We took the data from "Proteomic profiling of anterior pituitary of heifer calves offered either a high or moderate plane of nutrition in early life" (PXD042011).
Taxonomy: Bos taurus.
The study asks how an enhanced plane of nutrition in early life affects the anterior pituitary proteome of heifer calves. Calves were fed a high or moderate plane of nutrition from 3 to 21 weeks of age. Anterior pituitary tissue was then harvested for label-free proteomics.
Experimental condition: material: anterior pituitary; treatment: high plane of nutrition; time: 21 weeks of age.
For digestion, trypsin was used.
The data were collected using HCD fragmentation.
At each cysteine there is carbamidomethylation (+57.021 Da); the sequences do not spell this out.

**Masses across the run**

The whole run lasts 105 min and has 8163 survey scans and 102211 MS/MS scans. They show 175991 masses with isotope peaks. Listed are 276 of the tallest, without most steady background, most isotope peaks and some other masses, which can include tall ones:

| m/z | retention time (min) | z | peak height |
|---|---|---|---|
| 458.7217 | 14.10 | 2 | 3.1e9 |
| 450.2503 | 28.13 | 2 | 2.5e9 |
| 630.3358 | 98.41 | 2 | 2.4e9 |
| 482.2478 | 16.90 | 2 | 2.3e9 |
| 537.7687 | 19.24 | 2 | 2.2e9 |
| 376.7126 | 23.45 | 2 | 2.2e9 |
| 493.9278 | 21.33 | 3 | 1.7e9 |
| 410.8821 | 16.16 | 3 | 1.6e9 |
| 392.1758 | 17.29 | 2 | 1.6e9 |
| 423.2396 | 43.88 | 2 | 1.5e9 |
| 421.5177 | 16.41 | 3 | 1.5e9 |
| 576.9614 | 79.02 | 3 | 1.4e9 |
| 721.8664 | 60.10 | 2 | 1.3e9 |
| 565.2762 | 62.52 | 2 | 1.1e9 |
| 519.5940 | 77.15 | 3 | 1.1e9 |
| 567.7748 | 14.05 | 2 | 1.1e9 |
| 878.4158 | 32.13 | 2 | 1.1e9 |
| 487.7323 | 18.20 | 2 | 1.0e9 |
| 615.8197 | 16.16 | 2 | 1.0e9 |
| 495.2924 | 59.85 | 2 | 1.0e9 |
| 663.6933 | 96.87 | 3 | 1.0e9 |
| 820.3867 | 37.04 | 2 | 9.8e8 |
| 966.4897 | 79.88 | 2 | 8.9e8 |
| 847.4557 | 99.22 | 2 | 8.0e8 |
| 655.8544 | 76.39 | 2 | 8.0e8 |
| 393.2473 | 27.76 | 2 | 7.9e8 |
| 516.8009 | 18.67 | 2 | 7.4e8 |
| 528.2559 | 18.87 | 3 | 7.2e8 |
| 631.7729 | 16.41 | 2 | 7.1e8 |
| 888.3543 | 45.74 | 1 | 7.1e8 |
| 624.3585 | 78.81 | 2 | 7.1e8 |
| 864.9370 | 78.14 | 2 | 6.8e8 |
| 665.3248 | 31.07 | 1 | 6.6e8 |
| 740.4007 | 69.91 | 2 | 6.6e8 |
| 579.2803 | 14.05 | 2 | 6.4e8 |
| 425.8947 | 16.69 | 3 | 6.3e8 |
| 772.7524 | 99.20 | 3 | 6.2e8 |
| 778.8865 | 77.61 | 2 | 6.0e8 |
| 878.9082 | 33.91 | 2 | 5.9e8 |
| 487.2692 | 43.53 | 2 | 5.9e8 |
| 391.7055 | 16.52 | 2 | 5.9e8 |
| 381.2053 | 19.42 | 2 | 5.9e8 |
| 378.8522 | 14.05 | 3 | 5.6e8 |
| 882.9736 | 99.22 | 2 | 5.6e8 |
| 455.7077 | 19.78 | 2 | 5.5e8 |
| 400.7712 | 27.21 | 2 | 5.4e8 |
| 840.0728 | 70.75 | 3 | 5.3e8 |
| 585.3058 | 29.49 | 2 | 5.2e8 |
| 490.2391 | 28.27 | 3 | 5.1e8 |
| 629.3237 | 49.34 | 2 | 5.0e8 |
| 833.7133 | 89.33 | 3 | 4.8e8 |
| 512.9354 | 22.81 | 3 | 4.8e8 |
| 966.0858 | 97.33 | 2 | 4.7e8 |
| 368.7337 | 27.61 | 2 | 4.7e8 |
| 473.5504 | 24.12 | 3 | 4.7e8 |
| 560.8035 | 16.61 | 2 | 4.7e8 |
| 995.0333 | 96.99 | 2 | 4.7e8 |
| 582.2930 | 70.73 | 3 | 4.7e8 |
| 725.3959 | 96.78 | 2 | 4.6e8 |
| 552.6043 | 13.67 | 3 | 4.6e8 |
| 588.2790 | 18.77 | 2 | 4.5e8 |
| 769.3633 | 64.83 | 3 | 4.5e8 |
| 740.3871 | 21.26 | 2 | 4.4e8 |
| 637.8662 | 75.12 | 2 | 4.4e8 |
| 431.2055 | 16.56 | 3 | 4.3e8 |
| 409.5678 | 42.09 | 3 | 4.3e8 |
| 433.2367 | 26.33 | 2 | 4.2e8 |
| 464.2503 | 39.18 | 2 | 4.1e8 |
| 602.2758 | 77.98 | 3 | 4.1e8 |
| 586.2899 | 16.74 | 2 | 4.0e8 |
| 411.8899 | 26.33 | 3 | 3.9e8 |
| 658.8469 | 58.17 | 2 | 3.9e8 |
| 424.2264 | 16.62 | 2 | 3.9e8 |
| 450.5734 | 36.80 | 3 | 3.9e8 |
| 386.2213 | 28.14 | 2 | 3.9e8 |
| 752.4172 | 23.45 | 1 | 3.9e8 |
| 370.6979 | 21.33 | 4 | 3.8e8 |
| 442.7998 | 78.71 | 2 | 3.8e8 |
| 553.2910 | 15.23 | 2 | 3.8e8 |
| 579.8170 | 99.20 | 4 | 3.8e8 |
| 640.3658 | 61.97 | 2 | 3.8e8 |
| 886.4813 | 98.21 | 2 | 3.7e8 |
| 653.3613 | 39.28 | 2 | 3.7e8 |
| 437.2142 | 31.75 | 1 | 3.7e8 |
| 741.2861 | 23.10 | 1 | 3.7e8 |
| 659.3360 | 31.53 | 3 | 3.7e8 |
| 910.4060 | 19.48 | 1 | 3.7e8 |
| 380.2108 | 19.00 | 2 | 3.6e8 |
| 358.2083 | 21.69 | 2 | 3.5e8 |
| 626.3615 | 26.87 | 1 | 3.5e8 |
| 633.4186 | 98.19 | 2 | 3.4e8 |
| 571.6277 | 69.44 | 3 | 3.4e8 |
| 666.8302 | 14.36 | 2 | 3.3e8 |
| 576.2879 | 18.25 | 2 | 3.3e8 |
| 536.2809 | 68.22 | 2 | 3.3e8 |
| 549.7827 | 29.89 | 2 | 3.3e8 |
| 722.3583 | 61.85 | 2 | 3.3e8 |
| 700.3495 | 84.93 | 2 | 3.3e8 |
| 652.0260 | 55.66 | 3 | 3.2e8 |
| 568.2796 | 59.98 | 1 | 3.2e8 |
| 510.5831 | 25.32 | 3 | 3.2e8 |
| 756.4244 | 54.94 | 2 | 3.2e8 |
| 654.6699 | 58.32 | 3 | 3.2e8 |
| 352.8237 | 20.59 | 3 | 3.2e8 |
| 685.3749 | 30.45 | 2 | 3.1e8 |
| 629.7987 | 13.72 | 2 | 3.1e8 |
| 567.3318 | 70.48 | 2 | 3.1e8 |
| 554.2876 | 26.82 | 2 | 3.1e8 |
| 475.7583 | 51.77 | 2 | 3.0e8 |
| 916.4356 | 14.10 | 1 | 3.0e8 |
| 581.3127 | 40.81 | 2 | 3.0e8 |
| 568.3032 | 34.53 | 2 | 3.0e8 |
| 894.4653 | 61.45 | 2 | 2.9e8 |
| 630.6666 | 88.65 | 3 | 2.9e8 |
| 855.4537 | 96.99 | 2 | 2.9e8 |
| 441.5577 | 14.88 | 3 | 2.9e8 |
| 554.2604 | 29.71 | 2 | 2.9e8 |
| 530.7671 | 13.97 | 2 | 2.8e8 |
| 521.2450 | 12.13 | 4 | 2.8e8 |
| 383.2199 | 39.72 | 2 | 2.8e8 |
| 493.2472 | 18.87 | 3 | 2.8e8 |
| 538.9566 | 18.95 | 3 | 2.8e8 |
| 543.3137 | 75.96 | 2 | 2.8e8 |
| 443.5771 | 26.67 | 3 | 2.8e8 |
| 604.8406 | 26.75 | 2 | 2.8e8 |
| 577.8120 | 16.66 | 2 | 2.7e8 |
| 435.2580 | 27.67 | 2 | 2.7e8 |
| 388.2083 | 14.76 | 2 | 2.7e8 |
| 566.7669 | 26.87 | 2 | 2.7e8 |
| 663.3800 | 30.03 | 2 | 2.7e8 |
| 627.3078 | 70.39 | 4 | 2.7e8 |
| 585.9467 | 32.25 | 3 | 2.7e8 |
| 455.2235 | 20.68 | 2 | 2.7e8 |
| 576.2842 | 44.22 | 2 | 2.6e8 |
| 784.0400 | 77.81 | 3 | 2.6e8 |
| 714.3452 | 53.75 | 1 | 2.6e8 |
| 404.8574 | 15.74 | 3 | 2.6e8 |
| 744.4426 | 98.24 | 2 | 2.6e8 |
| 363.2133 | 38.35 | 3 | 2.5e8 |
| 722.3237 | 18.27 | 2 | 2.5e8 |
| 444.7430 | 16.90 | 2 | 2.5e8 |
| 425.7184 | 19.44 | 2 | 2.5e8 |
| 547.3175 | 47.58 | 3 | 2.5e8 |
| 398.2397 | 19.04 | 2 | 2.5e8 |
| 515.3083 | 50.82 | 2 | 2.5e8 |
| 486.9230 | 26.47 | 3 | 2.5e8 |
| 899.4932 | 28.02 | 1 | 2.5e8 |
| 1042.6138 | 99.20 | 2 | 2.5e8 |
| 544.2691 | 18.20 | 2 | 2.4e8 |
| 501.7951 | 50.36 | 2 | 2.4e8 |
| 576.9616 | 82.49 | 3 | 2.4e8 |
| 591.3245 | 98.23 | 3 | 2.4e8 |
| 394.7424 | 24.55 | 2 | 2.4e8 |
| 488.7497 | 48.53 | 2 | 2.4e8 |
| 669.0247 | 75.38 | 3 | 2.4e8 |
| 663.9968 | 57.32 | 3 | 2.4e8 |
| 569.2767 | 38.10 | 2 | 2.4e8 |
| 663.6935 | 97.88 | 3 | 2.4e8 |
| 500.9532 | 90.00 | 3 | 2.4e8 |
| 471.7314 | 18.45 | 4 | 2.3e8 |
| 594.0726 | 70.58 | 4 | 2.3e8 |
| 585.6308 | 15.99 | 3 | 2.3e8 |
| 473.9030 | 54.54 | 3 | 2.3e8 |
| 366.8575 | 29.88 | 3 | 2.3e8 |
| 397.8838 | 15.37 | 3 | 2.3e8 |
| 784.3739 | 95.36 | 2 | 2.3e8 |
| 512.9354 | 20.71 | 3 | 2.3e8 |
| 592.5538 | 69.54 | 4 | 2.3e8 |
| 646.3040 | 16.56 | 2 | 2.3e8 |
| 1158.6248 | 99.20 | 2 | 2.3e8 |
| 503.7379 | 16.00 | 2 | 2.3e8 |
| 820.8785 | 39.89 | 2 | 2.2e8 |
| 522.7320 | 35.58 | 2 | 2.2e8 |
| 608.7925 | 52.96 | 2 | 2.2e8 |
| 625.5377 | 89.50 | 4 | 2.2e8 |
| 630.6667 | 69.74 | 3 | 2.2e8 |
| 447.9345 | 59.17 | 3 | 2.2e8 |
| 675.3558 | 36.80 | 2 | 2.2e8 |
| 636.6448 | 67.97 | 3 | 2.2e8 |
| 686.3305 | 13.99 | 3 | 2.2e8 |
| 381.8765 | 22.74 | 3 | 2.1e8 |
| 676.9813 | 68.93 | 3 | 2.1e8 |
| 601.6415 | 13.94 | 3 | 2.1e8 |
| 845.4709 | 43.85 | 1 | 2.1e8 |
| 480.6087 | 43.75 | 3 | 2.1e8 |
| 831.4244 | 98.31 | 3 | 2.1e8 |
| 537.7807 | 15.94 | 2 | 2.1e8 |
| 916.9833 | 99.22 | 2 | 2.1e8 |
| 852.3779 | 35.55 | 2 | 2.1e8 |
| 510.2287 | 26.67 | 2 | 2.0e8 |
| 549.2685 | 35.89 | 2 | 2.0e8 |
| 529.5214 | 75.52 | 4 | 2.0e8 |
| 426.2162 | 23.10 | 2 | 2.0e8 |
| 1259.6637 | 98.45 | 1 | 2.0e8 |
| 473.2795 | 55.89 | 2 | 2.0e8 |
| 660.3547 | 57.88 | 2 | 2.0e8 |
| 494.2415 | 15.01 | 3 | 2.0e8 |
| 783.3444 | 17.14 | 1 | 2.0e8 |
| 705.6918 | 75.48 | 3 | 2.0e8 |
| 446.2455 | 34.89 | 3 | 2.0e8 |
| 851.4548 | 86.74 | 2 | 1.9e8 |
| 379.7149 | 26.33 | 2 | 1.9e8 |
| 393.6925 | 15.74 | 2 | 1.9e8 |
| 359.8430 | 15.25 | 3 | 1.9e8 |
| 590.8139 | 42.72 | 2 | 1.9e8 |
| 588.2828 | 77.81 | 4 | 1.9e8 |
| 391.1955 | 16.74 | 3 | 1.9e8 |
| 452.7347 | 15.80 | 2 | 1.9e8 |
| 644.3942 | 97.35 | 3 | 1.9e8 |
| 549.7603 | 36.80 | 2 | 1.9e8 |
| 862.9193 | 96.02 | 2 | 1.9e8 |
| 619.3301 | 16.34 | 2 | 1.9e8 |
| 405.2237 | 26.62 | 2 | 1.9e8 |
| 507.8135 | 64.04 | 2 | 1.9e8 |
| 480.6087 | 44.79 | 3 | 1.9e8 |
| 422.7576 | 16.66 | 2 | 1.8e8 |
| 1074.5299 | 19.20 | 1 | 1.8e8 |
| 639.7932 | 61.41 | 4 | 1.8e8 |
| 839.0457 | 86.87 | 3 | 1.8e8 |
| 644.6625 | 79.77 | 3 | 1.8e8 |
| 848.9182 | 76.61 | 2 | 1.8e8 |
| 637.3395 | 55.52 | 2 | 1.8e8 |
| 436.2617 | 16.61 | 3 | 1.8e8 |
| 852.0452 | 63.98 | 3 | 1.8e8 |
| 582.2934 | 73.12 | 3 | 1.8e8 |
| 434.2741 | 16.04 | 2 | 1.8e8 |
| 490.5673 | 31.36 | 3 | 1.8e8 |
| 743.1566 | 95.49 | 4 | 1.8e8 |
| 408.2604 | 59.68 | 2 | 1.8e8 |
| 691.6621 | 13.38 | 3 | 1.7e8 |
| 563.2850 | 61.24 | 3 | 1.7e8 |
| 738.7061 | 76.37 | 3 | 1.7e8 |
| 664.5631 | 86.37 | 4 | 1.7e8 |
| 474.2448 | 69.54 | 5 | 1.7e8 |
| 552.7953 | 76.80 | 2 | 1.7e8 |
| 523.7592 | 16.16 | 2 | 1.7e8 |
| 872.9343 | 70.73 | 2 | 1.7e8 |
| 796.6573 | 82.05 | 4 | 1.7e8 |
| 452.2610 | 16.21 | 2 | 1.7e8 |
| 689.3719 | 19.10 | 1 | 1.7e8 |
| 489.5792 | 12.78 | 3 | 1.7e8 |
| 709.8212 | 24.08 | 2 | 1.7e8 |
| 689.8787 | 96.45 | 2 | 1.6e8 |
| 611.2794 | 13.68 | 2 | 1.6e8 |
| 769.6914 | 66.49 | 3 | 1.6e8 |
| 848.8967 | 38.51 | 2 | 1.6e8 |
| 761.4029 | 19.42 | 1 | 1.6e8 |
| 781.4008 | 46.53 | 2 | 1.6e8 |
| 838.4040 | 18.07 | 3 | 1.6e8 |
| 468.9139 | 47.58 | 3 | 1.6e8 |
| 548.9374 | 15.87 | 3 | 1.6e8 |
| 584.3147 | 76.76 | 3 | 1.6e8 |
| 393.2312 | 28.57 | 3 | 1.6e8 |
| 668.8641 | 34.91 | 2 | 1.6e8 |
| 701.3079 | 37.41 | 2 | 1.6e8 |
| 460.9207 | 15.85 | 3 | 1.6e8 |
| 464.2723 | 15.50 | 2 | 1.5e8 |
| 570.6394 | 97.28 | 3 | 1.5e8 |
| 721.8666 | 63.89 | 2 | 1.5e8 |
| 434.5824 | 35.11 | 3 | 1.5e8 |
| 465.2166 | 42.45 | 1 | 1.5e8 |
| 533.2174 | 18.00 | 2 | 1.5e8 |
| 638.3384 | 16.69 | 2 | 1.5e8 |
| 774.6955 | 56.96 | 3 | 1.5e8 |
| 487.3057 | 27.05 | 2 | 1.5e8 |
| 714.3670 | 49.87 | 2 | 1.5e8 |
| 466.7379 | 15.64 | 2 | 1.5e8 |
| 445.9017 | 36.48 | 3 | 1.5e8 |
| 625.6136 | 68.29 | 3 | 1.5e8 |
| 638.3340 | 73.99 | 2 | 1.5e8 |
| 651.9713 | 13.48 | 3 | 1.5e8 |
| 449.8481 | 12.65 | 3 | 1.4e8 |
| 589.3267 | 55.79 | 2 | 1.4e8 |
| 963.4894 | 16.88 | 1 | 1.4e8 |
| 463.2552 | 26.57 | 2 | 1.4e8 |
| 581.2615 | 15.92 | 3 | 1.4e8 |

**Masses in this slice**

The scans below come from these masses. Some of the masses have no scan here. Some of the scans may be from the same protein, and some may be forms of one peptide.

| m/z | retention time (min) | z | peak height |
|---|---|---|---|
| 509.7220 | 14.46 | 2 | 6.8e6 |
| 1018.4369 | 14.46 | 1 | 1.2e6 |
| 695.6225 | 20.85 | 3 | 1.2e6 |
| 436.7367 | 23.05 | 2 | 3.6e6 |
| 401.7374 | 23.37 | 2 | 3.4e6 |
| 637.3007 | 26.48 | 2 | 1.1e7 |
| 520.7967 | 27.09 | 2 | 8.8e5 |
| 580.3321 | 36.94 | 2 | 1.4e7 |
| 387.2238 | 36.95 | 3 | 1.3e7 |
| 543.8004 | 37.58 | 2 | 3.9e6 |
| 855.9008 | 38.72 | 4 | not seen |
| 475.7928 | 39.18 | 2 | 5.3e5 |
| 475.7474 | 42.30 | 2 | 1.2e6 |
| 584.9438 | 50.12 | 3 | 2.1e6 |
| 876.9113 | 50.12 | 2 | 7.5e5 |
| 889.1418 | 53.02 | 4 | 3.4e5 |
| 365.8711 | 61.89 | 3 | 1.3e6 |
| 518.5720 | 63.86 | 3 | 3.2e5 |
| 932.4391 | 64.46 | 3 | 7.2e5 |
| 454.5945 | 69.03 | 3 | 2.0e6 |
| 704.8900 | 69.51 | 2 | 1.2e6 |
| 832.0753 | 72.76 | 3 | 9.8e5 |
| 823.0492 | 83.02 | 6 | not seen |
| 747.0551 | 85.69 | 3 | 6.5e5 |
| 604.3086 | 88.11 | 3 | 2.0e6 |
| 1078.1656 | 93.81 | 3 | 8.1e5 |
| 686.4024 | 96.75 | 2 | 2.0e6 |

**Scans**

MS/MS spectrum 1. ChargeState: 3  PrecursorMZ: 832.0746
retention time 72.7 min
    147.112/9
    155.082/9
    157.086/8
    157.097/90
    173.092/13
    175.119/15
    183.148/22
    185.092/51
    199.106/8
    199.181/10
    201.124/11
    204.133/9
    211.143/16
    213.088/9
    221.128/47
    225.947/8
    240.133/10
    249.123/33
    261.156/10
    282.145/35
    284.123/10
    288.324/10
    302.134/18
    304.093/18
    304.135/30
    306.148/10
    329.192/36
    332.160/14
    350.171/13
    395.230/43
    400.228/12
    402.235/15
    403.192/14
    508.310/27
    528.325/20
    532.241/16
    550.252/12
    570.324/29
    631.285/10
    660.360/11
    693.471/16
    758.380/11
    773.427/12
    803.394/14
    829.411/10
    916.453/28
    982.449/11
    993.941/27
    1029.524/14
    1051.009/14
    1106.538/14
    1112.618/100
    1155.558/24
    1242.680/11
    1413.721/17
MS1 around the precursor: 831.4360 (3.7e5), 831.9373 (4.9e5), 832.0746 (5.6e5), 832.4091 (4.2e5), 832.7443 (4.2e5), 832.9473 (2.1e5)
Best candidate: SPPLIGSESAYESFLSADDKAPGR
Est. probability: 99%
Ion assignments: 157.097 (a2), 185.092 (b2), 395.230 (b4), 329.192 (y3), 282.145 (b3), 916.453 (y9), 993.941 (y19^2+), 508.310 (b5), 1155.558 (y22^2+), 528.325 (y5), 175.119 (y1), 1029.524 (y10), 400.228 (y4), 758.380 (y7), 829.411 (y8)

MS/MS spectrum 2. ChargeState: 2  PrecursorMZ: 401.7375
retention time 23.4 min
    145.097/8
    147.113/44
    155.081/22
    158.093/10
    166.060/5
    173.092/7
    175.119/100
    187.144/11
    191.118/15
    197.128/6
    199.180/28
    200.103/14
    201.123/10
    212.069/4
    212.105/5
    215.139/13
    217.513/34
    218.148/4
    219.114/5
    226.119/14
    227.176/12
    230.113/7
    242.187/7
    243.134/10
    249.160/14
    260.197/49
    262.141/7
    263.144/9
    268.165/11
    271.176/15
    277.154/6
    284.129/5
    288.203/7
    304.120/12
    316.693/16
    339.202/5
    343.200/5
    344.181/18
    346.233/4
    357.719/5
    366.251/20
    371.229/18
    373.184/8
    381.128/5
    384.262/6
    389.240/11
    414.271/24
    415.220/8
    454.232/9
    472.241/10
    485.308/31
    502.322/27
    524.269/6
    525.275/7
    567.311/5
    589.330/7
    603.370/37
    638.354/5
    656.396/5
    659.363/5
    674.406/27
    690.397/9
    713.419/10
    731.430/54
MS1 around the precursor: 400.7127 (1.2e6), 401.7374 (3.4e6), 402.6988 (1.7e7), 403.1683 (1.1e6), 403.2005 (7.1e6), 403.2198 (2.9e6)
Best candidate: AGATLEIK
Est. probability: 99%
Ion assignments: 731.430 (y7), 260.197 (y2), 147.113 (y1), 603.370 (y5), 674.406 (y6), 502.322 (y4), 371.229 (y3-H2O), 344.181 (int TLE), 200.103 (b3), 389.240 (y3), 713.419 (y7-H2O), 415.220 (int ATLE), 242.187 (y2-H2O), 230.113 (int GAT), 343.200 (int GATL), 656.396 (y6-H2O), 212.105 (int GAT-H2O), 638.354 (b7-H2O)

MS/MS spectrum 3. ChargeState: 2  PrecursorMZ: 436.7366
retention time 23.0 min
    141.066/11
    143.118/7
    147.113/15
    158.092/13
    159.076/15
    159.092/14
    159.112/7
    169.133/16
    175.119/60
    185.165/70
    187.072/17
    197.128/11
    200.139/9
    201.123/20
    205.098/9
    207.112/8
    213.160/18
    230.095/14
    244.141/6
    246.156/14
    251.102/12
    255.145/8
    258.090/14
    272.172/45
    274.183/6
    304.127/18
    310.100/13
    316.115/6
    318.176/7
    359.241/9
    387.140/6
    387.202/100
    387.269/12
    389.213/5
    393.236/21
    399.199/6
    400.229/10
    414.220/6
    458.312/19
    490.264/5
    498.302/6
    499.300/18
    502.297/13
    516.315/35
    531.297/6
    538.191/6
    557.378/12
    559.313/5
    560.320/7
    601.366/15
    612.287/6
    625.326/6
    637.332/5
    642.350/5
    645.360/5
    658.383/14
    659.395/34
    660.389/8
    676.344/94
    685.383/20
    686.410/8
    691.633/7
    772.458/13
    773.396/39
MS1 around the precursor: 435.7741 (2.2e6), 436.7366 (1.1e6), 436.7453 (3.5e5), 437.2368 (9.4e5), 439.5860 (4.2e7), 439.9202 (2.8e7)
Best candidate: VPCELVR
Est. probability: 99%
Ion assignments: 387.202 (y6^2+), 676.344 (y5), 175.119 (y1), 773.396 (y6), 516.315 (y4), 169.133 (a2), 158.092 (y1-NH3), 387.269 (y3), 197.128 (b2), 274.183 (y2), 498.302 (y4-H2O)
Probable co-eluting peptide: RVHMTWVQPR/3 at m/z 437.24, with 272.172 (y2), 393.236 (b3), 400.229 (y3), 499.300 (y4), 625.326 (b5)

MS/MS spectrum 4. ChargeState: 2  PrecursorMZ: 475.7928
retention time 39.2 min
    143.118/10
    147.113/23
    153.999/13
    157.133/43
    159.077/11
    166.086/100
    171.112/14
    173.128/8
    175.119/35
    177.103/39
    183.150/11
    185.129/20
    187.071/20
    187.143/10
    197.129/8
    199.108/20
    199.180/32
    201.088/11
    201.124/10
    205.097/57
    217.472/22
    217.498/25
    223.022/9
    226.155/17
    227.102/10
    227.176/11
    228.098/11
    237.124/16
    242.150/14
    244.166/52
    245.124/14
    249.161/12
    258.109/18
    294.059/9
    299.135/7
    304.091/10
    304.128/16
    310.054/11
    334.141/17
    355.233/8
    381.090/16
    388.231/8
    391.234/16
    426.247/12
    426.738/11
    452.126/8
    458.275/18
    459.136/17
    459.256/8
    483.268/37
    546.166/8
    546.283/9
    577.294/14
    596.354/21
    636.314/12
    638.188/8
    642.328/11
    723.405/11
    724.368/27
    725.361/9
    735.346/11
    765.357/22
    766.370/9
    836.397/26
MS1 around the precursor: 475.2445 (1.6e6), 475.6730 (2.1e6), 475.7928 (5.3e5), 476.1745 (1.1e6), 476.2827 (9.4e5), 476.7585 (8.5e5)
Best candidate: VAALLGPPGR
Est. probability: 90%
Ion assignments: 483.268 (y5), 175.119 (y1), 596.354 (y6), 242.150 (b3), 171.112 (b2), 426.247 (y4), 143.118 (a2), 355.233 (b4)

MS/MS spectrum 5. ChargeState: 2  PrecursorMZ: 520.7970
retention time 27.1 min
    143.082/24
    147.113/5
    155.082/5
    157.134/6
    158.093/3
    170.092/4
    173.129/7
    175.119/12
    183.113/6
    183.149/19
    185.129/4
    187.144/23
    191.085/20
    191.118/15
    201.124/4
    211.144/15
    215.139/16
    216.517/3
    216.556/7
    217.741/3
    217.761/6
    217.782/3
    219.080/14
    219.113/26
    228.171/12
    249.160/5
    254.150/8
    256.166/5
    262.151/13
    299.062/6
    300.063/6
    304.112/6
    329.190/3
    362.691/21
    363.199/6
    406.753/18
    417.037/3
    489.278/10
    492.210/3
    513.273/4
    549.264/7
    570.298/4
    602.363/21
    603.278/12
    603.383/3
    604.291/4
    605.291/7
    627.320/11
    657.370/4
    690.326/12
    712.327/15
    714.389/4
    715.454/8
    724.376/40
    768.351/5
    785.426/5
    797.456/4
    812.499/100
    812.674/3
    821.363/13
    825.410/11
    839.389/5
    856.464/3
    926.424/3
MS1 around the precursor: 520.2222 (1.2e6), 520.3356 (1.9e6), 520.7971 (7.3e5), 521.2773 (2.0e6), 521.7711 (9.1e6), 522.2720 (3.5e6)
Best candidate: AIAAGPAGSLGR
Est. probability: 90%
Ion assignments: 175.119 (y1), 228.171 (a3), 489.278 (y5), 157.134 (a2), 785.426 (y9), 256.166 (b3), 657.370 (y7), 714.389 (y8), 185.129 (b2), 158.093 (y1-NH3), 856.464 (y10), 329.190 (y7^2+)
Probable co-eluting peptide: LSAYLDDSR/2 at m/z 520.26, with 201.124 (b2), 262.151 (y2), 605.291 (y5), 768.351 (y6), 839.389 (y7), 926.424 (y8)

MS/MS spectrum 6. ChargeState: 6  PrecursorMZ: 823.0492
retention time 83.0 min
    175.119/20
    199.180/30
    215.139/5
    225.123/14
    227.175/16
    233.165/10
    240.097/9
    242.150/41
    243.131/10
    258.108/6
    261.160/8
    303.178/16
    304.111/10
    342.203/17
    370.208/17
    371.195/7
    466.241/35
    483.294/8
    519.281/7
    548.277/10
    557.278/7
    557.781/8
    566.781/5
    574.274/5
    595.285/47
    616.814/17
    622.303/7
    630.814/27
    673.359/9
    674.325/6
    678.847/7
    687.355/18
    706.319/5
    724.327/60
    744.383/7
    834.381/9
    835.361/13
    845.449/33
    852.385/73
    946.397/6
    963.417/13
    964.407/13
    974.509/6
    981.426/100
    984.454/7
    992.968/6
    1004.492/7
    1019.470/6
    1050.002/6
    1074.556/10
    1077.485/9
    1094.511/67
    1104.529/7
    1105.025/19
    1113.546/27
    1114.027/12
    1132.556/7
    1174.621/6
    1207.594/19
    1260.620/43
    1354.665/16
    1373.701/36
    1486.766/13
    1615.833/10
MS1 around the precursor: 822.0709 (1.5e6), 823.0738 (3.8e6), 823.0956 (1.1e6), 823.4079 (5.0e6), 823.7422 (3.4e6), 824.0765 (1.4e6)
Best candidate: no confident match

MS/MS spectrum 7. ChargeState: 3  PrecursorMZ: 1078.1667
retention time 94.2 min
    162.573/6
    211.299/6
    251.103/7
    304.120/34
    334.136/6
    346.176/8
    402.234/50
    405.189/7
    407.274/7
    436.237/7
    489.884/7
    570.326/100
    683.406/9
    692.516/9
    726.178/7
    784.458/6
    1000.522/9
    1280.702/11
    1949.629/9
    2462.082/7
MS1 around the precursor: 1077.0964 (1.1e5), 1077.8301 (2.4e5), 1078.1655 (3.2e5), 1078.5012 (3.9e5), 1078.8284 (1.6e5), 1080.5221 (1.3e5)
Best candidate: no peptide assigned

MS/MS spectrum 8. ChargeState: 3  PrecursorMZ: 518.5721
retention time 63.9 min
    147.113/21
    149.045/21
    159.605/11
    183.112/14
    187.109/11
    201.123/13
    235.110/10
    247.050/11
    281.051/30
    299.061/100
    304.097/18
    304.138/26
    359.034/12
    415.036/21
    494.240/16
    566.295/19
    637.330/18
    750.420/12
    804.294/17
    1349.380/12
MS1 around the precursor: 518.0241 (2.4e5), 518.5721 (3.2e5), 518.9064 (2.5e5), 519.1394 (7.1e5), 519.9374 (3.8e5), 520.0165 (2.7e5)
Best candidate: DHSYWDIASANFK
Est. probability: 90%
Ion assignments: 147.113 (y1), 566.295 (y5), 637.330 (y6), 804.294 (b6), 750.420 (y7)

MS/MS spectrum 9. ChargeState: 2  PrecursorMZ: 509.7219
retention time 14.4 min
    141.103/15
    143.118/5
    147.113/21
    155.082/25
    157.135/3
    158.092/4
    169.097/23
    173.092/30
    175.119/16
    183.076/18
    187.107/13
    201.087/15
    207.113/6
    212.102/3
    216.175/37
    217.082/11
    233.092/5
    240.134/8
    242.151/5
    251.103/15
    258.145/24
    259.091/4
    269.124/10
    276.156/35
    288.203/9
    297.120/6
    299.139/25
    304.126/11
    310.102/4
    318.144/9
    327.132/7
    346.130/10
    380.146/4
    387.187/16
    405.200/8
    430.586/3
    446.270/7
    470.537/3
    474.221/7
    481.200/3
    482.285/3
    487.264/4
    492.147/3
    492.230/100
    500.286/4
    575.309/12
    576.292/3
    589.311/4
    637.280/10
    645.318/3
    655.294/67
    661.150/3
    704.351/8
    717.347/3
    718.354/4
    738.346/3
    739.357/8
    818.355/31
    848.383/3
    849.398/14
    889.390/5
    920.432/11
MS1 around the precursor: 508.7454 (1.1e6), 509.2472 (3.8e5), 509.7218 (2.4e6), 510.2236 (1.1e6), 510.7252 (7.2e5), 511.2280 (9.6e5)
Best candidate: EAYYSEEK
Est. probability: 99%
Ion assignments: 492.230 (y4), 655.294 (y5), 276.156 (y2), 818.355 (y6), 173.092 (a2), 299.139 (int YY-CO), 258.145 (y2-H2O), 147.113 (y1), 183.076 (b2-H2O), 387.187 (y3-H2O), 251.103 (int YS), 201.087 (b2), 217.082 (int SE), 637.280 (y5-H2O), 405.200 (y3), 474.221 (y4-H2O), 327.132 (int YY), 233.092 (int YS-H2O), 889.390 (y7), 380.146 (int YSE), 259.091 (int EE)

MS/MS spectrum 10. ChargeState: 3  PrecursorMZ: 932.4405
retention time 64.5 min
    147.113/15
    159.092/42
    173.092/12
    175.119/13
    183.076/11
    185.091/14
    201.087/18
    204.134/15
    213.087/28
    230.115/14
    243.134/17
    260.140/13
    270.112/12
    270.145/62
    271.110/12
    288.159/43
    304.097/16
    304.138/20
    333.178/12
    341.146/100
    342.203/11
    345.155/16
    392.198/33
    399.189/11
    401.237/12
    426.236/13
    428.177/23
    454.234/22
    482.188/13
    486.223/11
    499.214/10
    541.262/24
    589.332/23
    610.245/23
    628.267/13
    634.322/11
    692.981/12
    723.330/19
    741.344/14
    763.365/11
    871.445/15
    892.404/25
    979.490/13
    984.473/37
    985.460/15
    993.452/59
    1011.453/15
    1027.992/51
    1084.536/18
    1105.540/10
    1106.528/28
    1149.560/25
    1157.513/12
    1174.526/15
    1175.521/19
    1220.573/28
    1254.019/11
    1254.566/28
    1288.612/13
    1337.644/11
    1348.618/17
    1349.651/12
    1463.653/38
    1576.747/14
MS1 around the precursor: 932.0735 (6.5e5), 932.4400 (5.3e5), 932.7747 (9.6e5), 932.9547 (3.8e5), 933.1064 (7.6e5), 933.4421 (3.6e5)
Best candidate: EASPDQISPVSDMTSTGLFQDKQEGK
Est. probability: 90%
Ion assignments: 341.146 (int PDQ), 1027.992 (y19^2+), 984.473 (y18^2+), 541.262 (int PDQIS), 610.245 (b6-H2O), 589.332 (y5), 428.177 (int SPDQ), 454.234 (int PDQI), 723.330 (b7-H2O), 201.087 (b2), 1084.536 (y20^2+), 204.134 (y2), 147.113 (y1), 741.344 (b7), 979.490 (y8), 482.188 (b5-H2O), 426.236 (int QISP), 628.267 (b6), 270.112 (b3-H2O), 173.092 (a2), 333.178 (y3), 183.076 (b2-H2O), 399.189 (int PVSD)

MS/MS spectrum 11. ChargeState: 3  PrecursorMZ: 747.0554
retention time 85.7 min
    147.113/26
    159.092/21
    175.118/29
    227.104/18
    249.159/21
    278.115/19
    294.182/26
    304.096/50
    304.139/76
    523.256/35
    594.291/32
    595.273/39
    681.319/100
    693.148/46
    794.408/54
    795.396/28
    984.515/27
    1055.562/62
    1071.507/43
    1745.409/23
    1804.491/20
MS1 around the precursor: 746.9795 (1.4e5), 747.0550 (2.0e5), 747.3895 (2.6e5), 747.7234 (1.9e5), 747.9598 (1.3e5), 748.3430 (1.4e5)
Best candidate: FPNRLNLEAINYLSAGGDFK
Est. probability: 90%
Ion assignments: 681.319 (y7), 1055.562 (b9), 794.408 (y8), 1071.507 (y10), 523.256 (y5), 594.291 (y6), 984.515 (b8), 294.182 (y2), 147.113 (y1), 278.115 (int NY)

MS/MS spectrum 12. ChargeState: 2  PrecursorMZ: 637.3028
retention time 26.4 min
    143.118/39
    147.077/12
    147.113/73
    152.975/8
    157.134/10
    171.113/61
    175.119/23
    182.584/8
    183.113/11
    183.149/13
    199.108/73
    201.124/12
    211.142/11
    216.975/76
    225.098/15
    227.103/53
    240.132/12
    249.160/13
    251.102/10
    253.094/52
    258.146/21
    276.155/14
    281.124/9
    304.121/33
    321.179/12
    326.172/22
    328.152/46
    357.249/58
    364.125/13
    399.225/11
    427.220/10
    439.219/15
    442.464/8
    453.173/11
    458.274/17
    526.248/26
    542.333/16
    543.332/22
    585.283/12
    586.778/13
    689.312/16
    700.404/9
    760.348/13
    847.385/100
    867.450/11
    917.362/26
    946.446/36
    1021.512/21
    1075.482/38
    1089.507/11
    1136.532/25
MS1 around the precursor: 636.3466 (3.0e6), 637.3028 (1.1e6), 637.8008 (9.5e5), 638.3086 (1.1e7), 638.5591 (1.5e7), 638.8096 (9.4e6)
Best candidate: TPEVSAYSYEK
Est. probability: 99%
Ion assignments: 847.385 (y7), 199.108 (b2), 147.113 (y1), 171.113 (a2), 227.103 (int PE), 328.152 (b3), 1075.482 (y9), 946.446 (y8), 526.248 (y4), 326.172 (int PEV), 258.146 (y2-H2O), 689.312 (y5), 439.219 (y3), 276.155 (y2), 760.348 (y6), 586.778 (y10^2+), 585.283 (b6), 399.225 (a4), 427.220 (b4), 251.102 (int YS)

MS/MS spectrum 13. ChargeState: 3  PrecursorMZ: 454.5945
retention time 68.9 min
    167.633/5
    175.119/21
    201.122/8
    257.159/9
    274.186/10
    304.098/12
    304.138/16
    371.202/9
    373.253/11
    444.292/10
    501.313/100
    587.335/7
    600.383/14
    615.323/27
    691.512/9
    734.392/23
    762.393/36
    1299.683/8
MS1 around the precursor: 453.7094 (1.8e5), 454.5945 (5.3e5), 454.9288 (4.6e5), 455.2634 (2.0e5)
Best candidate: DVRPFFVGAVVR
Est. probability: 99%
Ion assignments: 501.313 (y5), 762.393 (b6), 615.323 (b5), 734.392 (a6), 175.119 (y1), 600.383 (y6), 373.253 (y3), 444.292 (y4), 274.186 (y2), 257.159 (y2-NH3), 371.202 (b3)

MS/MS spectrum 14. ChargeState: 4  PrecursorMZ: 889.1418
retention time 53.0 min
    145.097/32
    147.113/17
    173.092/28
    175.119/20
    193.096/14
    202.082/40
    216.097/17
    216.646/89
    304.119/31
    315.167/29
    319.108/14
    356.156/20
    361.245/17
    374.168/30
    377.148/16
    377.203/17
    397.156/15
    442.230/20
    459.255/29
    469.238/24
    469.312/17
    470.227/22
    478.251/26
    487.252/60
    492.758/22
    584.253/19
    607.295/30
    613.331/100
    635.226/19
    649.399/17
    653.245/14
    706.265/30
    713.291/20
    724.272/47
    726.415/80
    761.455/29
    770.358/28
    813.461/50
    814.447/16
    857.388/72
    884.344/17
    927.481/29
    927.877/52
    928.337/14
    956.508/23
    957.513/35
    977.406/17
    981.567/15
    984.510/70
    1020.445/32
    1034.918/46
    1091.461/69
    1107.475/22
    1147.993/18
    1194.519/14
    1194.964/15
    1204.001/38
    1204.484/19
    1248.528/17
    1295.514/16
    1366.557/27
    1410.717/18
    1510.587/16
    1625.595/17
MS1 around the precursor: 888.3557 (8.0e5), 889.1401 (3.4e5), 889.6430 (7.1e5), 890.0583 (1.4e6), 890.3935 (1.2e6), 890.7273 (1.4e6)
Best candidate: RLLDDISNGYDDSEEGGHTLGDSSYSYETTEK
Est. probability: 99%
Ion assignments: 613.331 (b5), 726.415 (b6), 857.388 (y7), 984.510 (b9), 1204.001 (y22^2+), 1020.445 (y8), 607.295 (y5), 315.167 (int ISN), 927.481 (b8), 770.358 (y6), 1366.557 (y12), 478.251 (y4), 1107.475 (y9), 492.758 (b9^2+), 147.113 (y1), 377.203 (y3), 1194.519 (y10)
Probable co-eluting peptide: TASNIIDVSAADSQGMEQHEYMDR/3 at m/z 890.06, with 173.092 (b2), 175.119 (y1), 374.168 (b4), 487.252 (b5), 584.253 (y4), 713.291 (y5), 1295.514 (y10)

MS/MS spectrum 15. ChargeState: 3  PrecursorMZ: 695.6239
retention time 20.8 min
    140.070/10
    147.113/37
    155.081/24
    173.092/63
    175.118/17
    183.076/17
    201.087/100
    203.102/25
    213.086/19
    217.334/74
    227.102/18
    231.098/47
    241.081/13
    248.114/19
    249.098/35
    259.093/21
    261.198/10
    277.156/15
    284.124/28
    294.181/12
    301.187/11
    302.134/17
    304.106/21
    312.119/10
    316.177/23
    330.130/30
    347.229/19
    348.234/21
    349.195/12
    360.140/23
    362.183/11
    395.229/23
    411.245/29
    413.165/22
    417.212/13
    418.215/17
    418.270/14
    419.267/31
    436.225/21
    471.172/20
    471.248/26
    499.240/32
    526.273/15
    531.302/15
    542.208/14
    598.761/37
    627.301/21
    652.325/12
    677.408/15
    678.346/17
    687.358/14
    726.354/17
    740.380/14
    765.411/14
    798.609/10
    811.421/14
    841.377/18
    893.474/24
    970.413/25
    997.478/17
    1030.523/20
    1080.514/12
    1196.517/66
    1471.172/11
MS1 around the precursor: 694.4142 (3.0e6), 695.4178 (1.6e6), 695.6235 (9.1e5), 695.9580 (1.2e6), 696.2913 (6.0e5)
Best candidate: AETEEAEEPEEDAEDHVR
Est. probability: 99%
Ion assignments: 201.087 (b2), 1196.517 (y10), 173.092 (a2), 598.761 (y10^2+), 330.130 (int EEA), 411.245 (y3), 284.124 (b3-H2O), 970.413 (y8), 360.140 (int ETE), 413.165 (b4-H2O), 471.172 (int PEED), 841.377 (y7), 175.118 (y1), 302.134 (b3), 726.354 (y6), 183.076 (b2-H2O), 526.273 (y4), 542.208 (b5-H2O), 312.119 (int EEA-H2O)

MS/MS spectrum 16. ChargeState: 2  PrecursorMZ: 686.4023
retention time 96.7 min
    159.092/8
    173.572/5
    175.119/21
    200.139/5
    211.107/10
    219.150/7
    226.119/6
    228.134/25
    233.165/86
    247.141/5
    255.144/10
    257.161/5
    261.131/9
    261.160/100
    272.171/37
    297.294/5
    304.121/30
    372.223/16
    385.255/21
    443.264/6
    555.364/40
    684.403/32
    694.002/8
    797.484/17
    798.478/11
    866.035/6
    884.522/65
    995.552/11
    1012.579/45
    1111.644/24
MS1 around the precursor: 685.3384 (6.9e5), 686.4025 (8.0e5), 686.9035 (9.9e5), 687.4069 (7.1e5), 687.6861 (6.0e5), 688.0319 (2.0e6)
Best candidate: LFVQSLEGLLPR
Est. probability: 99%
Ion assignments: 261.160 (b2), 233.165 (a2), 884.522 (y8), 1012.579 (y9), 555.364 (y5), 272.171 (y2), 684.403 (y6), 228.134 (int VQ), 1111.644 (y10), 175.119 (y1), 385.255 (y3), 797.484 (y7), 995.552 (y9-NH3), 255.144 (y2-NH3), 219.150 (int FV-CO), 200.139 (int VQ-CO), 247.141 (int FV)

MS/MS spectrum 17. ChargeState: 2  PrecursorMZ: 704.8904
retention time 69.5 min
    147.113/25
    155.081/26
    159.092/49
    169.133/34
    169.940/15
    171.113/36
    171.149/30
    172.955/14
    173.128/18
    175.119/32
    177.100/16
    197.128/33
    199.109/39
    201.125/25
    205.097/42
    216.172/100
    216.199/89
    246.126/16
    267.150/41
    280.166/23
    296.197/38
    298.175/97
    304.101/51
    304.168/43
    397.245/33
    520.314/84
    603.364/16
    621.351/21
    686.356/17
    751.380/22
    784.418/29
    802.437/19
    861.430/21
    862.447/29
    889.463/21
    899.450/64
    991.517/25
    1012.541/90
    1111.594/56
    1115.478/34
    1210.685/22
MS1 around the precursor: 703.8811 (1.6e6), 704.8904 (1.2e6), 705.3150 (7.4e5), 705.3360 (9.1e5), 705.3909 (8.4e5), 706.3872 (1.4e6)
Best candidate: TPVVIDYTPYLK
Est. probability: 99%
Ion assignments: 298.175 (b3), 1012.541 (y8), 520.314 (y4), 899.450 (y7), 1111.594 (y9), 199.109 (b2), 296.197 (int PVV), 171.113 (a2), 169.133 (int PV-CO), 397.245 (b4), 197.128 (int PV), 784.418 (y6), 147.113 (y1), 280.166 (b3-H2O), 1210.685 (y10), 621.351 (y5), 889.463 (b8)

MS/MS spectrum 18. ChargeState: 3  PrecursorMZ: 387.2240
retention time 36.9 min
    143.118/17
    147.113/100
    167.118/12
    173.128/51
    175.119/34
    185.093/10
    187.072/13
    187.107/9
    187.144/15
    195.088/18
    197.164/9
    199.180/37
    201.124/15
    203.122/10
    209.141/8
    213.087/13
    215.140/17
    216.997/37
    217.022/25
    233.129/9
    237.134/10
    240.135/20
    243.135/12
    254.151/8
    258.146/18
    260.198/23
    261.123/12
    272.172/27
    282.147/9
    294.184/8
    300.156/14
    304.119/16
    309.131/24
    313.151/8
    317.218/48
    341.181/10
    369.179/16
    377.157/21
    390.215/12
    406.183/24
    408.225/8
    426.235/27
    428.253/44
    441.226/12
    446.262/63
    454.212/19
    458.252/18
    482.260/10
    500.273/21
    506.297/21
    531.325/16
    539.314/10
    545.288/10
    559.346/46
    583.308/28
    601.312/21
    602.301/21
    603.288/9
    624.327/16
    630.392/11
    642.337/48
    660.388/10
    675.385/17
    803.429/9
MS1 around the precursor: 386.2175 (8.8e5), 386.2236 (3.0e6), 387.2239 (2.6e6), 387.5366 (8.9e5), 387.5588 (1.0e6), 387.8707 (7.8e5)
Best candidate: KEELTLEGIK
Est. probability: 99%
Ion assignments: 147.113 (y1), 446.262 (y4), 317.218 (y3), 559.346 (y5), 428.253 (y4-H2O), 583.308 (b5-H2O), 260.198 (y2), 601.312 (b5), 500.273 (b4), 240.135 (b2-H2O), 258.146 (b2), 369.179 (b3-H2O), 300.156 (int LEG), 660.388 (y6), 482.260 (b4-H2O), 185.093 (b3-H2O^2+), 282.147 (int LEG-H2O)

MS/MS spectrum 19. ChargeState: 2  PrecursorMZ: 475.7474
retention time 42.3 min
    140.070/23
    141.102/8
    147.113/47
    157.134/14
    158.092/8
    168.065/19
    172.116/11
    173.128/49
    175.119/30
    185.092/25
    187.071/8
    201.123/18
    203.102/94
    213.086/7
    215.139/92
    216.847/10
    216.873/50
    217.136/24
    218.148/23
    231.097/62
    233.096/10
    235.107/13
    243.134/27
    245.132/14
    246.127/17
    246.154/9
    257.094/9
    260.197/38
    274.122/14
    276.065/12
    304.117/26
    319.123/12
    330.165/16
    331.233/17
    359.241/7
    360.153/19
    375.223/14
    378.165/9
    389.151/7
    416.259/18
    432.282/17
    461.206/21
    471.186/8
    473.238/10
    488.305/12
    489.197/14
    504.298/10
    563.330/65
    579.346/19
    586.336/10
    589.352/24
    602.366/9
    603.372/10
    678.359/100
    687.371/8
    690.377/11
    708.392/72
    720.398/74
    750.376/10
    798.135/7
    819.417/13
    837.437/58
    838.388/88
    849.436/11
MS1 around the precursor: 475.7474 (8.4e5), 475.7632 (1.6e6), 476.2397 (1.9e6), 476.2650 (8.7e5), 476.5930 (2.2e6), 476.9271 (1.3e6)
Best candidate: TEMTLDLK
Est. probability: 99%
Ion assignments: 203.102 (a2), 720.398 (y6), 231.097 (b2), 147.113 (y1), 260.197 (y2), 589.352 (y5), 461.206 (int MTLD), 330.165 (int TLD), 375.223 (y3), 488.305 (y4), 849.436 (y7), 213.086 (b2-H2O)

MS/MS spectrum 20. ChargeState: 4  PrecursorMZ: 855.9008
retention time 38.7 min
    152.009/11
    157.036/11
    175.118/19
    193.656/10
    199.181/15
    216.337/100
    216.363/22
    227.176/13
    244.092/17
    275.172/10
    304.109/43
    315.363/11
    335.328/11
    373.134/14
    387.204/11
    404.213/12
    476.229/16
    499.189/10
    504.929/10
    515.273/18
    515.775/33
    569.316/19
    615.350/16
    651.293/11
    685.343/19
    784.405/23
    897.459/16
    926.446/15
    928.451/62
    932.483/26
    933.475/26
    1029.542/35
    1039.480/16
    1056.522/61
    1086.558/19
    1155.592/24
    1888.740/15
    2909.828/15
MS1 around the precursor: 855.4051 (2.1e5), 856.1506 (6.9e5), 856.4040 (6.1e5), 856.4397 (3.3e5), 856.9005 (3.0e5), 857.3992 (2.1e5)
Best candidate: RDWVQHEVGLEDETQEDQAVQGSSQSGHLR
Est. probability: 90%
Ion assignments: 928.451 (y9), 1056.522 (y10), 1155.592 (y11), 784.405 (y7), 569.316 (y5), 685.343 (b5), 175.118 (y1), 476.229 (b7^2+), 1039.480 (y10-NH3), 373.134 (int QED), 651.293 (b16^3+)

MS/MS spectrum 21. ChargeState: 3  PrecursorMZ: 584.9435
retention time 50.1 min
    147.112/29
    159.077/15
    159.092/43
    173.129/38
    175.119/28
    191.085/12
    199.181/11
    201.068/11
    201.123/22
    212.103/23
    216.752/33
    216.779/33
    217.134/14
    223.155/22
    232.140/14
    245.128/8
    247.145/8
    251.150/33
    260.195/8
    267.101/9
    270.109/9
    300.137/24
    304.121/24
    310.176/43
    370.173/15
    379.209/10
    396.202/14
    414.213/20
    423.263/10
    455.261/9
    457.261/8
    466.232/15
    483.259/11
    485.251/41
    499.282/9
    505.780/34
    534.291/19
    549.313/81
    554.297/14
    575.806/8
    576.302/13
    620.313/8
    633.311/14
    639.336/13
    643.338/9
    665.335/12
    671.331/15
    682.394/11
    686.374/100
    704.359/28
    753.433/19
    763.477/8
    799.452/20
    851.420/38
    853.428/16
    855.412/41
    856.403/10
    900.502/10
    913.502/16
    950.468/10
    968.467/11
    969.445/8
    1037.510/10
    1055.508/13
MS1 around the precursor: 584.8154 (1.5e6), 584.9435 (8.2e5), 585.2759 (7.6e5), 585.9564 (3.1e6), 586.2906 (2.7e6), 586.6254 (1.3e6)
Best candidate: HLYAWNDGNQMIYK
Est. probability: 99%
Ion assignments: 310.176 (y2), 159.092 (W immonium), 485.251 (b4), 251.150 (b2), 147.112 (y1), 223.155 (a2), 414.213 (b3), 853.428 (y7), 671.331 (b5), 554.297 (y4), 396.202 (b3-H2O), 665.335 (y5-NH3), 968.467 (y8), 423.263 (y3), 643.338 (a5)

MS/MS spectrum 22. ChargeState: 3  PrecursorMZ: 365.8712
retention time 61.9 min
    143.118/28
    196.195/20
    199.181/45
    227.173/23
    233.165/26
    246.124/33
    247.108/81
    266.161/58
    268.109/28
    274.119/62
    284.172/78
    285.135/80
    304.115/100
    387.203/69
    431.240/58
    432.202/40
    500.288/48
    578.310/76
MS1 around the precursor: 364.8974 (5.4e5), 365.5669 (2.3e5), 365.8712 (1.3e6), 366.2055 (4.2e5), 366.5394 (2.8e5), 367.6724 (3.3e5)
Best candidate: QYLLFFHK
Est. probability: 90%
Ion assignments: 285.135 (int FH), 284.172 (y2), 578.310 (y4), 387.203 (b3-H2O), 274.119 (b2-H2O), 266.161 (y2-H2O), 431.240 (y3), 500.288 (b4-H2O), 199.181 (int LL-CO), 432.202 (int FFH), 227.173 (int LL)

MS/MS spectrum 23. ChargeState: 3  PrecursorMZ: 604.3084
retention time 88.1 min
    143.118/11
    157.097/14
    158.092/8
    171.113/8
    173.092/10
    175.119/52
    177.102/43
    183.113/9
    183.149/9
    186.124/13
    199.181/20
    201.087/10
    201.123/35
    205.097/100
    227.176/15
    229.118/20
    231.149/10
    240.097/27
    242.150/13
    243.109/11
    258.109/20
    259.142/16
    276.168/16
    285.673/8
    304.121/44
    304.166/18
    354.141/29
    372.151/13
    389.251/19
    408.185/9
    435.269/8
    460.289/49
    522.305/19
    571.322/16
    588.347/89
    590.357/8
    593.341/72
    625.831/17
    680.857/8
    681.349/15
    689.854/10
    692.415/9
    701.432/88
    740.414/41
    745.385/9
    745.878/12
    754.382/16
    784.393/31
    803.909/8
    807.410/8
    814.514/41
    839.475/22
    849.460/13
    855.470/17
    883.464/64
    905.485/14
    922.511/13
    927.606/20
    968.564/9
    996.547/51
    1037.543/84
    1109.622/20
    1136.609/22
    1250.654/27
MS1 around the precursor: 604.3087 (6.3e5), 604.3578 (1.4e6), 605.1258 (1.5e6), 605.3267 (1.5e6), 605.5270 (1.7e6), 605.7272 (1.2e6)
Best candidate: FGVEQNVDMVVASFIR
Est. probability: 75%
Ion assignments: 205.097 (b2), 1037.543 (y9), 593.341 (y5), 175.119 (y1), 177.102 (a2), 354.141 (int EQN-H2O), 1250.654 (y11), 1136.609 (y10), 522.305 (y4), 304.166 (b3), 625.831 (y11^2+), 754.382 (y13^2+), 276.168 (a3), 681.349 (y12-NH3^2+), 905.485 (y8-NH3), 372.151 (int EQN), 922.511 (y8), 745.878 (y13-NH3^2+), 689.854 (y12^2+), 745.385 (y13-H2O^2+), 692.415 (y6), 158.092 (y1-NH3), 680.857 (y12-H2O^2+), 435.269 (y3), 803.909 (y14^2+)

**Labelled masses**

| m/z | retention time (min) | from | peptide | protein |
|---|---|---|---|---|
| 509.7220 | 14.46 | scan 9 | EAYYSEEK | MAP1B |
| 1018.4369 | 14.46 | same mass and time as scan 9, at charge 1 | EAYYSEEK | MAP1B |
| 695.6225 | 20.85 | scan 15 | AETEEAEEPEEDAEDHVR | MAP1B |
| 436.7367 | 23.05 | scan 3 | VPCELVR | IGFBP2 |
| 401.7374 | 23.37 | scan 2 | AGATLEIK | MAP1B |
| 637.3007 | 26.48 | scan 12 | TPEVSAYSYEK | MAP1B |
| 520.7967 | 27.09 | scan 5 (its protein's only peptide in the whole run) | AIAAGPAGSLGR | NCBP2AS2 (rests on one peptide) |
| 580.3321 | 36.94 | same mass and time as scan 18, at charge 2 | KEELTLEGIK | EIF4A2 |
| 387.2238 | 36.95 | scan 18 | KEELTLEGIK | EIF4A2 |
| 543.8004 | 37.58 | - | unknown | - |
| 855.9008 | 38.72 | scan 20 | RDWVQHEVGLEDETQEDQAVQGSSQSGHLR | MIA3 |
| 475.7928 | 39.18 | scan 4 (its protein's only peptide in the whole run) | VAALLGPPGR | CMPK2 (rests on one peptide) |
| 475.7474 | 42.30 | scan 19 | TEMTLDLK | MIA3 |
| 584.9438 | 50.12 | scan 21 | HLYAWNDGNQMIYK | OLFML1 |
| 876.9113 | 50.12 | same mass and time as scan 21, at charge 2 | HLYAWNDGNQMIYK | OLFML1 |
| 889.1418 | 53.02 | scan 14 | RLLDDISNGYDDSEEGGHTLGDSSYSYETTEK | MAP1B |
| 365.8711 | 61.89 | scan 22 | QYLLFFHK | MCU |
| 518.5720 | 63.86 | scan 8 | DHSYWDIASANFK | ARFGEF3 |
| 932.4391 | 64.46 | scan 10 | EASPDQISPVSDMTSTGLFQDKQEGK | MAP1B |
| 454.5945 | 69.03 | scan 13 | DVRPFFVGAVVR | LRRC47 |
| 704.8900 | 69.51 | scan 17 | TPVVIDYTPYLK | RUNDC3A |
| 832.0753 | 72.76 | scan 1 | SPPLIGSESAYESFLSADDKAPGR | MAP1B |
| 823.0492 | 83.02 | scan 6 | unknown | - |
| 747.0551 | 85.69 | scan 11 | FPNRLNLEAINYLSAGGDFK | LGALS1 |
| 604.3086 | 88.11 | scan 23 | FGVEQNVDMVVASFIR (uncertain) | - |
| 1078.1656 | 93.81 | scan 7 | unknown | - |
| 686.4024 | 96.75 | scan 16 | LFVQSLEGLLPR | ARFGEF3 |

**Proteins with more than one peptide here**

- Scans 1, 2, 9, 10, 12, 14 and 15: 7 peptides of Microtubule associated protein 1B (MAP1B, A0A3Q1MTY6). These scans cover residues 943-960, 1216-1223, 1227-1234, 1394-1417, 1430-1455, 1961-1971 and 1977-2008 of its 2463 residues.
- Scans 8 and 16: 2 peptides of ARFGEF family member 3 (ARFGEF3, E1BPS4). These scans cover residues 675-686 and 1517-1529 of its 2176 residues.
- Scans 19 and 20: 2 peptides of Transport and Golgi organization protein 1 homolog (MIA3, Q0VC16). These scans cover residues 269-276 and 472-501 of its 1905 residues.